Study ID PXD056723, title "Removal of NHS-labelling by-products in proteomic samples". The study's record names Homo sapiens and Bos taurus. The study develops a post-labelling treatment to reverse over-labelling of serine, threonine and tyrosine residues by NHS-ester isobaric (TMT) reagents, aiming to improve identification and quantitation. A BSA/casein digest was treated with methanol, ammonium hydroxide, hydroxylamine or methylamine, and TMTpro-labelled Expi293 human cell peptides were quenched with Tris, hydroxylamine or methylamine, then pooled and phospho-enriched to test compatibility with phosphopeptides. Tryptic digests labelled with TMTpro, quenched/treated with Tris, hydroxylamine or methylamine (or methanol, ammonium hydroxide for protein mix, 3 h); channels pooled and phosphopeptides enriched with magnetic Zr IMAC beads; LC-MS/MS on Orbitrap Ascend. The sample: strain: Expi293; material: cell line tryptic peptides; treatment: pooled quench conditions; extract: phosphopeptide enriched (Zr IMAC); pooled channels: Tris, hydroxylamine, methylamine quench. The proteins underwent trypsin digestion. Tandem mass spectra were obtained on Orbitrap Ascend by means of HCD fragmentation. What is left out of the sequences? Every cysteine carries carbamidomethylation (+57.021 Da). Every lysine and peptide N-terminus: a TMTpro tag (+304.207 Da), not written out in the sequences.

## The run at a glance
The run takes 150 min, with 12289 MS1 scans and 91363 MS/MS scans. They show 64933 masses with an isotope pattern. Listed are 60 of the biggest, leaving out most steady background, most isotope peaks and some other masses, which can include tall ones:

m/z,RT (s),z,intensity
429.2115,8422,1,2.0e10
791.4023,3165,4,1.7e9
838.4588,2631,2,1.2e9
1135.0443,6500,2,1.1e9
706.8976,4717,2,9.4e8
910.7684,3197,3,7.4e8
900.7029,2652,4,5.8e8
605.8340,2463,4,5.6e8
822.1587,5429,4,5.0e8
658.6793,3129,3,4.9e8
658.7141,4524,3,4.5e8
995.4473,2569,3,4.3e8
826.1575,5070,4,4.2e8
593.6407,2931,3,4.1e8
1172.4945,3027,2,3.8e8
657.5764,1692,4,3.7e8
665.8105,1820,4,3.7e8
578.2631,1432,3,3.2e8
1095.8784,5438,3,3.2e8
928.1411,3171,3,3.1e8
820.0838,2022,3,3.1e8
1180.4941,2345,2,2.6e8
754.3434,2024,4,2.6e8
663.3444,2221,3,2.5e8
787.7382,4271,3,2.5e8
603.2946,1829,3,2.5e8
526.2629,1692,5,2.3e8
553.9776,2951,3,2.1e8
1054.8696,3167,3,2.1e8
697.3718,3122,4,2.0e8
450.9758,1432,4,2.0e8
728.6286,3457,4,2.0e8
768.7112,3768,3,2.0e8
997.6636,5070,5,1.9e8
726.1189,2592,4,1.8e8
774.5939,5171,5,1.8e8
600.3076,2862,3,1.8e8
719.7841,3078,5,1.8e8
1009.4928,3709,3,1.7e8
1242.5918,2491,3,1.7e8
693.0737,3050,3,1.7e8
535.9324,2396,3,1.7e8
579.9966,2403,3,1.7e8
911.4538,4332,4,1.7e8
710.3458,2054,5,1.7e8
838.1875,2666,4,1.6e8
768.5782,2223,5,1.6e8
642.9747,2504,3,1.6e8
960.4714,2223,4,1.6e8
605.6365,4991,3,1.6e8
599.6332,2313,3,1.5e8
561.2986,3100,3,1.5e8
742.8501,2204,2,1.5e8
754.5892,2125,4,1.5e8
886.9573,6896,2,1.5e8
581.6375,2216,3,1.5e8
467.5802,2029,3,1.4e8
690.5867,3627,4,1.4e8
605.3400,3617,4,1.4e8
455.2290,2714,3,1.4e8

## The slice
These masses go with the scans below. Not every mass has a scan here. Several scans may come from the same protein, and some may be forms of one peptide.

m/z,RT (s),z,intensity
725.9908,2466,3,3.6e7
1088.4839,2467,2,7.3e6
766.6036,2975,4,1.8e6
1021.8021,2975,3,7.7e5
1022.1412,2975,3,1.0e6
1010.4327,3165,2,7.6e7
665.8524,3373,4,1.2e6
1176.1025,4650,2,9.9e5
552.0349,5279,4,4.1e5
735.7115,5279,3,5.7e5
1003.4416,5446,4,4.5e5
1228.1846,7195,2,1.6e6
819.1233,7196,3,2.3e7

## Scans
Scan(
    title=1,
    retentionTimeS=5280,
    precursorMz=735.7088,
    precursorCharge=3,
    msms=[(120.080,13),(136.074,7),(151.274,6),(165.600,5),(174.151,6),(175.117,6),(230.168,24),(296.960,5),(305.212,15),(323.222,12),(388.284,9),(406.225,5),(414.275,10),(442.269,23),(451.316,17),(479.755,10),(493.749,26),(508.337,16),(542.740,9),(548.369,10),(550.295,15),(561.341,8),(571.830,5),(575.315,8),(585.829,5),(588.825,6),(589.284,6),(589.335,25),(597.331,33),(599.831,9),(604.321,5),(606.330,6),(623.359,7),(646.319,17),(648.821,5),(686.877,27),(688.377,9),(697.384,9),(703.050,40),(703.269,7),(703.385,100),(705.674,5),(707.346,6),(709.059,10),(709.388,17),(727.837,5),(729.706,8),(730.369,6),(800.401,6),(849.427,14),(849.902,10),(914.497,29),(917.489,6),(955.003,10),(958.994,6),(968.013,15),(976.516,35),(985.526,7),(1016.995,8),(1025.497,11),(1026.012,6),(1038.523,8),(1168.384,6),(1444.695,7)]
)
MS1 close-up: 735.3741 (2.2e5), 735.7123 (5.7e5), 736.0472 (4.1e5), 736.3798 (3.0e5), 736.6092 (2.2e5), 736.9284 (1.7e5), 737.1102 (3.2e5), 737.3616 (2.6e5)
Top candidate: HFPLDLRTS[Phospho]MDGK
Match probability: 55%
Runners-up: HFPLDLRT[Phospho]SMDGK (confidence 40%)
The site of the modification is ambiguous.
Protein: AMP deaminase 2 (AMPD2, Q01433)
Interpreted peaks for the leading candidate:
120.080  imm. F
305.212  tag ion
414.275  a1
442.269  b1
451.316  y1
508.337  y2
561.341  a2
589.335  b2
597.331  y8-H3PO4++
623.359  y3
646.319  y8++
703.050  precursor-H3PO4+++
703.385  precursor-H3PO4+++ iso1
729.706  precursor-H2O+++
914.497  b5

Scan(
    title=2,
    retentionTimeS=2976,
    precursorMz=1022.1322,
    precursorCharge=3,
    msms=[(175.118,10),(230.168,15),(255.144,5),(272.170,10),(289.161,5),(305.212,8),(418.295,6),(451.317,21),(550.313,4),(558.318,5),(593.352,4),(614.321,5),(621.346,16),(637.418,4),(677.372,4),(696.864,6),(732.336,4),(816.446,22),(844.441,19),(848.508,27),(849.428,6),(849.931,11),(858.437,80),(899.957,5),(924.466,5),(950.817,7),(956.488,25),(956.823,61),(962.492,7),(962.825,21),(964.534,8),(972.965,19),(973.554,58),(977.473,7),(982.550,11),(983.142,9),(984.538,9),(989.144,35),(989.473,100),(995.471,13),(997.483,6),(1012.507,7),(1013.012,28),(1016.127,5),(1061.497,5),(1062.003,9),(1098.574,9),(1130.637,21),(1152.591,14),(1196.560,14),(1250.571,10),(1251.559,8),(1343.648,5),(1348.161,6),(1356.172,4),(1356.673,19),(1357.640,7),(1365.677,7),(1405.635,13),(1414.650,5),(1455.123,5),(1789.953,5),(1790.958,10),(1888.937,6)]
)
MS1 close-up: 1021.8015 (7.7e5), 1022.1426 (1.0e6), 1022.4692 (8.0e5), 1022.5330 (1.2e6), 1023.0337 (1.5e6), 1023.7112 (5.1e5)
Top candidate: TSGAPGS[Phospho]PQT[Phospho]PPERHDSGGSLPLTPR with an M+1 precursor
Match probability: 85%
Runners-up: TSGAPGS[Phospho]PQ[Deamidated]T[Phospho]PPERHDSGGSLPLTPR (confidence 5%)
Either deamidation, or the instrument picked a heavier isotope.
Protein: Protein HEXIM2 (HEXIM2, Q96MH2)
Interpreted peaks for the leading candidate:
175.118  y1
255.144  y2-NH3
272.170  y2
305.212  tag ion
550.313  b3
593.352  a4
621.346  b4
696.864  y13++
732.336  int(PPERHD)
844.441  b7-H3PO4
849.428  y16-H2O++
849.931  y16-NH3++
858.437  y16++
899.957  y17-H3PO4++
984.538  y10
989.144  precursor-H3PO4+++
989.473  precursor-H3PO4+++ iso1
1012.507  y19-H3PO4++
1013.012  y19-H3PO4++ iso1
1016.127  precursor-NH3+++
1061.497  y19++
1062.003  y19++ iso1
1250.571  b10-H3PO4

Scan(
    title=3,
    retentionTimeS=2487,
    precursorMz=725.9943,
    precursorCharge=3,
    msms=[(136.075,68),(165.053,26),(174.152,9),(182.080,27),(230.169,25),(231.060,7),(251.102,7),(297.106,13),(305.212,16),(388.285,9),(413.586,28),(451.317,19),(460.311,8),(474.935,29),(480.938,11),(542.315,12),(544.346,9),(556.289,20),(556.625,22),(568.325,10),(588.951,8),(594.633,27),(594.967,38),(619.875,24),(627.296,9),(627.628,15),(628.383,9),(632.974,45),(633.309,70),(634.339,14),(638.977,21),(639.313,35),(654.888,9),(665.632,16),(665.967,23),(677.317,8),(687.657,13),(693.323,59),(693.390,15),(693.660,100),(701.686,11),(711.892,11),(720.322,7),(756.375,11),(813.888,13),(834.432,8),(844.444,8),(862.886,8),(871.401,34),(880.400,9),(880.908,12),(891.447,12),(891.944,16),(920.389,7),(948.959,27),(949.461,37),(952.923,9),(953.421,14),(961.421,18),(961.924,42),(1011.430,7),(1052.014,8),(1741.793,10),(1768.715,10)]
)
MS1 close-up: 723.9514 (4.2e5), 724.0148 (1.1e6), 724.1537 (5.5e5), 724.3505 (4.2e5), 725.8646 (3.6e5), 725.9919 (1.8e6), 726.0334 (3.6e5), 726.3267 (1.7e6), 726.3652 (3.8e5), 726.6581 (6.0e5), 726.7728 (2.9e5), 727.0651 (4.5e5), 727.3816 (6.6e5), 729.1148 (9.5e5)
Top candidate: RKVMDS[Phospho]DEDDDY
Match probability: 90%
Protein: Programmed cell death protein 5 (PDCD5, O14737)
Interpreted peaks:
136.075  imm. Y
182.080  y1
297.106  y2
305.212  tag ion
619.875  b5++
711.892  b7-H3PO4++
720.322  precursor-NH3+++
891.447  b10-H3PO4++
891.944  b10-H3PO4++ iso1
948.959  b11-H3PO4++
949.461  b11-H3PO4++ iso1

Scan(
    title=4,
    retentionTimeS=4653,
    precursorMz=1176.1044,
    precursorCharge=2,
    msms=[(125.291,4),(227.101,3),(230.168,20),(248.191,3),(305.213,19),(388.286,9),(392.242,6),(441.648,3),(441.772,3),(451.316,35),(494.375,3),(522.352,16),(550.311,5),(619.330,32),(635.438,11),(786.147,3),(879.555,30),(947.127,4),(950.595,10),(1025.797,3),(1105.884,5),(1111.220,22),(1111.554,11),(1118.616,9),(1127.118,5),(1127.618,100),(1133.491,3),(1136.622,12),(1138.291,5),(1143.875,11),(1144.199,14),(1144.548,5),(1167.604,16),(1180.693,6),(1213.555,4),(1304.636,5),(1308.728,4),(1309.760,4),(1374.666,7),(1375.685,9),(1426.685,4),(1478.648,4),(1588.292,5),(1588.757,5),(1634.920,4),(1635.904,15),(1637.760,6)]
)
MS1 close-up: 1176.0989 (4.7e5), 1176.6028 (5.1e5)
Top candidate: STGS[Phospho]PTQETQAPFIAK
Match probability: 98%
Protein: a variant or close relative of Zinc finger protein 185 (ZNF185, O15231)
Interpreted peaks:
305.213  tag ion
392.242  b1
451.316  y1
522.352  y2
550.311  b3
619.330  b4-H3PO4
635.438  y3
879.555  y5
950.595  y6
1127.118  precursor-H3PO4++
1308.728  y9
1374.666  b11-H3PO4

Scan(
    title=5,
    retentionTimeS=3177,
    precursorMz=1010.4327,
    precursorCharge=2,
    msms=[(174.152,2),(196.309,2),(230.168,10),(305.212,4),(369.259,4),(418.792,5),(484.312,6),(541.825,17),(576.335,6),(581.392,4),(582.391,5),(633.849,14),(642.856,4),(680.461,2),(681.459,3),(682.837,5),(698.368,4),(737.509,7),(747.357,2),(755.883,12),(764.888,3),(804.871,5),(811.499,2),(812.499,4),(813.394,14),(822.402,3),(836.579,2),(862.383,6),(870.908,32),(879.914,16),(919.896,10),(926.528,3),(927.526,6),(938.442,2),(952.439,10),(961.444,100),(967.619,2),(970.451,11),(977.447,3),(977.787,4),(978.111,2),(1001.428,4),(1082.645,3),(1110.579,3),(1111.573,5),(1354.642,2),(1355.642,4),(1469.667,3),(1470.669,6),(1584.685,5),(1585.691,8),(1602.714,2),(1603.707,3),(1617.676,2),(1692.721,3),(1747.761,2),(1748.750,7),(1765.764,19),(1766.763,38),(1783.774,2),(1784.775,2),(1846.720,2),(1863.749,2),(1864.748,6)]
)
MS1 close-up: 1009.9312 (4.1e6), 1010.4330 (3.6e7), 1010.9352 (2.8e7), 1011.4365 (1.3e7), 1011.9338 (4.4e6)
Top candidate: KVMDS[Phospho]DEDDDY
Match probability: 99%
Protein: Programmed cell death protein 5 (PDCD5, O14737)
Interpreted peaks:
305.212  tag ion
576.335  b5-H3PO4++
633.849  b6-H3PO4++
682.837  b6++
698.368  b7-H3PO4++
737.509  b1
747.357  b7++
755.883  b8-H3PO4++
804.871  b8++
813.394  b9-H3PO4++
836.579  b2
862.383  b9++
870.908  b10-H3PO4++
919.896  b10++
961.444  precursor-H3PO4++
967.619  b3
1001.428  precursor-H2O++
1082.645  b4

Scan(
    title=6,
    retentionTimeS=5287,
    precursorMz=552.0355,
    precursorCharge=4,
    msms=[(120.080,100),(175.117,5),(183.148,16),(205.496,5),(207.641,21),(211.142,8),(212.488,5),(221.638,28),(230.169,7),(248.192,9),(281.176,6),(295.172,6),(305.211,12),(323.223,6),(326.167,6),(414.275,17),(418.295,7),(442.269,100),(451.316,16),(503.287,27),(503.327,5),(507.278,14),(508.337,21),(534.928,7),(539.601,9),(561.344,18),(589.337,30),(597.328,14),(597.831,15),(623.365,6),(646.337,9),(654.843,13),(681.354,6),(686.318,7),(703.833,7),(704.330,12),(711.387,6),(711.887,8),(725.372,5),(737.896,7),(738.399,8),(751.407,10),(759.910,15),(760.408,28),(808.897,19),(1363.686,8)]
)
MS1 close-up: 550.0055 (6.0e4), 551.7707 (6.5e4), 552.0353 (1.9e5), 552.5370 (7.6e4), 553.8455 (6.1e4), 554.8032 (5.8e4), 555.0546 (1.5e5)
Top candidate: HFPLDLRTS[Phospho]MDGK
Match probability: 65%
Runners-up: HFPLDLRT[Phospho]SMDGK (confidence 30%)
The site of the modification is ambiguous.
Protein: AMP deaminase 2 (AMPD2, Q01433)
Interpreted peaks for the leading candidate:
120.080  imm. F
183.148  int(PL-CO)
211.142  int(PL)
221.638  b1++
295.172  b2++
305.211  tag ion
326.167  int(PLD)
414.275  a1
442.269  b1
451.316  y1
508.337  y2
539.601  y11+++
561.344  a2
589.337  b2
597.328  y8-H3PO4++
597.831  y8-H3PO4++ iso1
623.365  y3
654.843  y9-H3PO4++
703.833  y9++
704.330  y9++ iso1
711.387  y10-H3PO4++
711.887  y10-H3PO4++ iso1
759.910  y11-H3PO4++
760.408  y11-H3PO4++ iso1
808.897  y11++

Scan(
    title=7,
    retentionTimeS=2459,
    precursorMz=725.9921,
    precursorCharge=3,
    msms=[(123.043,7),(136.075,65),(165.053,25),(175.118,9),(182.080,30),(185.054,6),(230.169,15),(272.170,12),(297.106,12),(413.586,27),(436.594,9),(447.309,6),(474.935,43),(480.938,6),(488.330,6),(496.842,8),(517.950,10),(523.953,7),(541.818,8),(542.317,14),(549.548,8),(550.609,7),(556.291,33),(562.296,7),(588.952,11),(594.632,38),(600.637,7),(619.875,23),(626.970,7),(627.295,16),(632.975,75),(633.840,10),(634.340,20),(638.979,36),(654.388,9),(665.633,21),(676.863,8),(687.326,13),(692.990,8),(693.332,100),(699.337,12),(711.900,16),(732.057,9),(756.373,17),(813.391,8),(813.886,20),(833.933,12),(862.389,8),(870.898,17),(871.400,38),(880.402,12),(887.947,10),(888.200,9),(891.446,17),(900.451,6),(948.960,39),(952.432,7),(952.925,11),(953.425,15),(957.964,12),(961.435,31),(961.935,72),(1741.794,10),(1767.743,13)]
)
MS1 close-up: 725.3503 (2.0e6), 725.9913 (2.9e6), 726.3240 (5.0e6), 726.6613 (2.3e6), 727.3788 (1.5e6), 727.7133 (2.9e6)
Same precursor as scan 3 and at about the same time. Recurring here: scan 3's b5++, y1 and y2.
Top candidate: RKVMDS[Phospho]DEDDDY
Match probability: 99%
Protein: Programmed cell death protein 5 (PDCD5, O14737)
Interpreted peaks:
136.075  imm. Y
182.080  y1
297.106  y2
447.309  b2++
488.330  b3-NH3++
496.842  b3++
619.875  b5++
654.388  b6-H3PO4++
693.332  precursor-H3PO4+++
711.900  b7-H3PO4++
833.933  b9-H3PO4++
891.446  b10-H3PO4++
948.960  b11-H3PO4++

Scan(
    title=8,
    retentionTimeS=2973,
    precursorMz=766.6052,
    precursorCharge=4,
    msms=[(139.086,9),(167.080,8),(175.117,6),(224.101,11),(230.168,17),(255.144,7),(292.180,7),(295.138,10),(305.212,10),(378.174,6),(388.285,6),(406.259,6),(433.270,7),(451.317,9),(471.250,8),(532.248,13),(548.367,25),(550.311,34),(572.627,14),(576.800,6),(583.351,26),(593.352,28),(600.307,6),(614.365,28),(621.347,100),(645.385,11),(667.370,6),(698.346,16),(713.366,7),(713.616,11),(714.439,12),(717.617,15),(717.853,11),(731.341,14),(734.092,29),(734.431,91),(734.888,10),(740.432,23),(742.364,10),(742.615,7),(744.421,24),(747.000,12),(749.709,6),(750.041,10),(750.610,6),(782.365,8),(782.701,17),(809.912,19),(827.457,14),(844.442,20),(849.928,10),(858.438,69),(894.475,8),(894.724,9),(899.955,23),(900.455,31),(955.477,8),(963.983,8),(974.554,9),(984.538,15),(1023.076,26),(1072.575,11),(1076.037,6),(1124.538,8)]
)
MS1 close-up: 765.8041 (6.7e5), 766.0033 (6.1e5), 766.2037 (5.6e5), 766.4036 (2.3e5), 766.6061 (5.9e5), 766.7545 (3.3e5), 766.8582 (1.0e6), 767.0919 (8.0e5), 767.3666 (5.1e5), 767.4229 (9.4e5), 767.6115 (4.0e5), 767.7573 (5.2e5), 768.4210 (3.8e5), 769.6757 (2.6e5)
Top candidate: TSGAPGS[Phospho]PQT[Phospho]PPERHDSGGSLPLTPR
Match probability: 90%
Protein: Protein HEXIM2 (HEXIM2, Q96MH2)
Interpreted peaks:
175.117  y1
255.144  y2-NH3
292.180  y5++
305.212  tag ion
406.259  b1
550.311  b3
572.627  y16+++
583.351  y5
593.352  a4
621.347  b4
809.912  y15++
844.442  b7-H3PO4
849.928  y16-NH3++
858.438  y16++
899.955  y17-H3PO4++
900.455  y17-H3PO4++ iso1
963.983  y18-H3PO4++
984.538  y10

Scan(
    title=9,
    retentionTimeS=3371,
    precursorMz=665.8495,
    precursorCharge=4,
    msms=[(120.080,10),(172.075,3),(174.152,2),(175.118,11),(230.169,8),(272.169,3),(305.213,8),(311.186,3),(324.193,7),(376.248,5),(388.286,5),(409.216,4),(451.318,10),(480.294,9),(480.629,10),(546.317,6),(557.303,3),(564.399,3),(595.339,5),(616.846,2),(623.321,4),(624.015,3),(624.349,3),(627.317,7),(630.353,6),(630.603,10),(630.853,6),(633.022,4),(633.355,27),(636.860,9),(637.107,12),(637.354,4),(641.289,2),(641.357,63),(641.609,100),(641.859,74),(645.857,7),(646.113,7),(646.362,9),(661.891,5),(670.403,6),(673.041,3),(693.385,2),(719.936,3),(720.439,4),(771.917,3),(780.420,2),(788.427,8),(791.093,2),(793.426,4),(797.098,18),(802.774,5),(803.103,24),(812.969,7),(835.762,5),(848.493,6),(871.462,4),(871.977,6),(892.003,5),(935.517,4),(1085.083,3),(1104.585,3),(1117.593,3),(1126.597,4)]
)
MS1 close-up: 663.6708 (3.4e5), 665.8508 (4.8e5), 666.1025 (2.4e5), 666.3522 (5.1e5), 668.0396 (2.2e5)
Top candidate: ATS[Phospho]FSSAGEVPKPRPPSTR
Match probability: 60%
Runners-up: AT[Phospho]SFSSAGEVPKPRPPSTR (confidence 30%); ATSFS[Phospho]SAGEVPKPRPPSTR (confidence 5%)
The site of the modification is ambiguous.
Protein: Zinc finger protein 185 (ZNF185, O15231)
Interpreted peaks for the leading candidate:
120.080  imm. F
175.118  y1
305.213  tag ion
376.248  b1
480.294  y10+++
480.629  y10+++ iso1
546.317  b3-H3PO4
557.303  y5
624.015  y15+++
624.349  y15+++ iso1
641.357  precursor-H3PO4++++
641.609  precursor-H3PO4++++ iso1
641.859  precursor-H3PO4++++ iso2
661.891  y9-NH3++
670.403  y9++
673.041  y16+++
693.385  b4-H3PO4
719.936  y10++
720.439  y10++ iso1
780.420  b5-H3PO4
793.426  y7-NH3
812.969  y12++
848.493  y13++
892.003  y14++
935.517  y15++

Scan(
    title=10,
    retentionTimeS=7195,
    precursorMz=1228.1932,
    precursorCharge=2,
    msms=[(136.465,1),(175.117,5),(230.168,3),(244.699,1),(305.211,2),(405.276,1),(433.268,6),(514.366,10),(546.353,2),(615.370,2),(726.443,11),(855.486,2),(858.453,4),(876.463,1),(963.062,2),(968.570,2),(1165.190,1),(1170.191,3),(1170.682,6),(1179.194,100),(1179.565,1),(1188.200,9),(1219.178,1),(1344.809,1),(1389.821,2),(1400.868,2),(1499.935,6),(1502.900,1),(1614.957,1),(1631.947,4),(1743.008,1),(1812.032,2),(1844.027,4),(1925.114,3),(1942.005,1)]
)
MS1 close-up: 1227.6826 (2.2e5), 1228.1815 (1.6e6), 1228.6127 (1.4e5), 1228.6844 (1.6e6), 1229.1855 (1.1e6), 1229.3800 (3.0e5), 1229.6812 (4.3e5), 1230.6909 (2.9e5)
Top candidate: QIS[Phospho]QDVKLEPDILLR
Match probability: 99%
Protein: AMP deaminase 2 (AMPD2, Q01433)
Interpreted peaks:
175.117  y1
305.211  tag ion
405.276  a1
433.268  b1
514.366  y4
546.353  b2
615.370  b3-H3PO4
726.443  y6
855.486  y7
858.453  b5-H3PO4
963.062  y14-H3PO4++
968.570  y8
1179.194  precursor-H3PO4++
1219.178  precursor-H2O++
1389.821  b7-H3PO4
1400.868  y9
1499.935  y10
1502.900  b8-H3PO4
1614.957  y11
1631.947  b9-H3PO4
1743.008  y12
1812.032  y13-H3PO4
1844.027  b11-H3PO4
1925.114  y14-H3PO4
1942.005  b11

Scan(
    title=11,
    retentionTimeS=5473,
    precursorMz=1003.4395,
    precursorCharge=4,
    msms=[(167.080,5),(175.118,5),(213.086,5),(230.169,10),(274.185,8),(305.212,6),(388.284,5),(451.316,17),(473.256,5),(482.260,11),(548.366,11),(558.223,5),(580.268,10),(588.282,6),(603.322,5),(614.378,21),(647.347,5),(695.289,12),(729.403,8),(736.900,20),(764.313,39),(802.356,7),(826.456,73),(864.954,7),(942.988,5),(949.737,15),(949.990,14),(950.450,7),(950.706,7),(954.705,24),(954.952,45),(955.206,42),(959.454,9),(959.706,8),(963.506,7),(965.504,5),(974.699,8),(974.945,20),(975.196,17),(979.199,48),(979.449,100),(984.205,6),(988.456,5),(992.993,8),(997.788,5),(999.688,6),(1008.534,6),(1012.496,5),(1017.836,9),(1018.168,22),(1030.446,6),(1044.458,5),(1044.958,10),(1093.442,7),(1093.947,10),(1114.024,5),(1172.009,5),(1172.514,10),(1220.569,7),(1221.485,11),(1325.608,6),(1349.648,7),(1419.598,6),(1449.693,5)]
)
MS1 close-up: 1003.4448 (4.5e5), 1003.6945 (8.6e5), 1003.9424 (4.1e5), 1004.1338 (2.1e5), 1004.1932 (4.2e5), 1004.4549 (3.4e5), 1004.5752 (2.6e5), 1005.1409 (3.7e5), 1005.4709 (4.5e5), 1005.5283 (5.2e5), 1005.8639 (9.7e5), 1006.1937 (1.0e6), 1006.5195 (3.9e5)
Top candidate: CDDS[Phospho]PRTPSNTPSAEADWS[Phospho]PGLELHPDYK
Match probability: 85%
Protein: Deoxynucleoside triphosphate triphosphohydrolase SAMHD1 (SAMHD1, Q9Y3Z3)
Interpreted peaks:
305.212  tag ion
451.316  y1
473.256  y5-H2O++
482.260  y5++
558.223  b6++
580.268  b2
603.322  y7++
614.378  y2
647.347  int(PGLELH)
695.289  b3
729.403  y3
736.900  y10++
764.313  b4-H3PO4
826.456  y4
963.506  y5
1044.458  b17-H3PO4++
1044.958  b17-H3PO4++ iso1
1093.442  b17++
1093.947  b17++ iso1

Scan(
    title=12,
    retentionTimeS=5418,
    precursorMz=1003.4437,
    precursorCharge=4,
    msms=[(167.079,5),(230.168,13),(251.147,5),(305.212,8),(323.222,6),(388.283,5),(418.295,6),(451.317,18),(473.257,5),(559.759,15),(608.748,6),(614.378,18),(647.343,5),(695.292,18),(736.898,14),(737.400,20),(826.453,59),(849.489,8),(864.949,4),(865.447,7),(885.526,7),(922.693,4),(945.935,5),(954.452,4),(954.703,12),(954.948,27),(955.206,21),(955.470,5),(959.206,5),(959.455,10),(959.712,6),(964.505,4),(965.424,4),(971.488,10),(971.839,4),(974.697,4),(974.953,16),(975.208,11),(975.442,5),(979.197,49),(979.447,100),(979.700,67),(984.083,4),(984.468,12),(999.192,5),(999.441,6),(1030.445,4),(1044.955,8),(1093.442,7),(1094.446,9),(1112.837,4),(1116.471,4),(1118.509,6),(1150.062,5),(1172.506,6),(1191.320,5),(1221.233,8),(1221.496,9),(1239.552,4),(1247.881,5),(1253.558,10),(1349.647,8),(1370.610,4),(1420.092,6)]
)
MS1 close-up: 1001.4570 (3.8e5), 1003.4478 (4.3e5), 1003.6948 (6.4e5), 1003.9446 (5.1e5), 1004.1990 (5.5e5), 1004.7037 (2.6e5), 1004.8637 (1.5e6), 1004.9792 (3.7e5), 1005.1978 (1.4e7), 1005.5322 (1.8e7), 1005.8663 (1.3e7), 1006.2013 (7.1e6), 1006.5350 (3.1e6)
Top candidate: CDDS[Phospho]PRTPSNTPSAEADWS[Phospho]PGLELHPDYK
Match probability: 35%
Runners-up: CDDSPRT[Phospho]PSNTPSAEADWS[Phospho]PGLELHPDYK (confidence 25%); CDDS[Phospho]PRTPSNT[Phospho]PSAEADWSPGLELHPDYK (confidence 10%); CDDSPRT[Phospho]PSNT[Phospho]PSAEADWSPGLELHPDYK (confidence 5%)
The site of the modification is ambiguous.
Protein: Deoxynucleoside triphosphate triphosphohydrolase SAMHD1 (SAMHD1, Q9Y3Z3), if the peptide is right
Interpreted peaks for the leading candidate:
305.212  tag ion
451.317  y1
473.257  y5-H2O++
559.759  b7-H3PO4++
608.748  b7++
614.378  y2
647.343  int(PGLELH)
695.292  b3
736.898  y10++
737.400  y10++ iso1
826.453  y4
999.192  precursor-NH3++++
999.441  precursor-NH3++++ iso1
1093.442  b17++
1118.509  b7-H3PO4

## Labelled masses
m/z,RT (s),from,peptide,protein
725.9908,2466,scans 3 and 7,RKVMDS[Phospho]DEDDDY,PDCD5
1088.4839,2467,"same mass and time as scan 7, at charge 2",RKVMDS[Phospho]DEDDDY,PDCD5
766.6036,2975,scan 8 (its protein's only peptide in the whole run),TSGAPGS[Phospho]PQT[Phospho]PPERHDSGGSLPLTPR,HEXIM2 (rests on one peptide)
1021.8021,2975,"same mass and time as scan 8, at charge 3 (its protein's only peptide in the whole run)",TSGAPGS[Phospho]PQT[Phospho]PPERHDSGGSLPLTPR,HEXIM2 (rests on one peptide)
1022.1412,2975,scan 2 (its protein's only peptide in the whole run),TSGAPGS[Phospho]PQT[Phospho]PPERHDSGGSLPLTPR with an M+1 precursor,HEXIM2 (rests on one peptide)
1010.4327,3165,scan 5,KVMDS[Phospho]DEDDDY,PDCD5
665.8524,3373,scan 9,ATS[Phospho]FSSAGEVPKPRPPSTR (site uncertain),ZNF185
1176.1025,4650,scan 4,STGS[Phospho]PTQETQAPFIAK,a variant or close relative of ZNF185
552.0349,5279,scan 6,HFPLDLRTS[Phospho]MDGK (site uncertain),AMPD2
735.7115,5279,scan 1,HFPLDLRTS[Phospho]MDGK (site uncertain),AMPD2
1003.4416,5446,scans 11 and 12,CDDS[Phospho]PRTPSNTPSAEADWS[Phospho]PGLELHPDYK,SAMHD1
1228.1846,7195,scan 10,QIS[Phospho]QDVKLEPDILLR,AMPD2
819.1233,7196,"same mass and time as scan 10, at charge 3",QIS[Phospho]QDVKLEPDILLR,AMPD2

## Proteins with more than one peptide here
- Scans 1, 6 and 10: 2 peptides of AMP deaminase 2 (AMPD2, Q01433). These scans cover residues 56-68 and 112-126 of its 825 residues.
- Scans 3, 5 and 7: 2 peptides of Programmed cell death protein 5 (PDCD5, O14737). These scans cover residues 114-125 of its 125 residues.
- Scans 4 and 9: 2 peptides of Zinc finger protein 185 (ZNF185, O15231) or of its close relatives.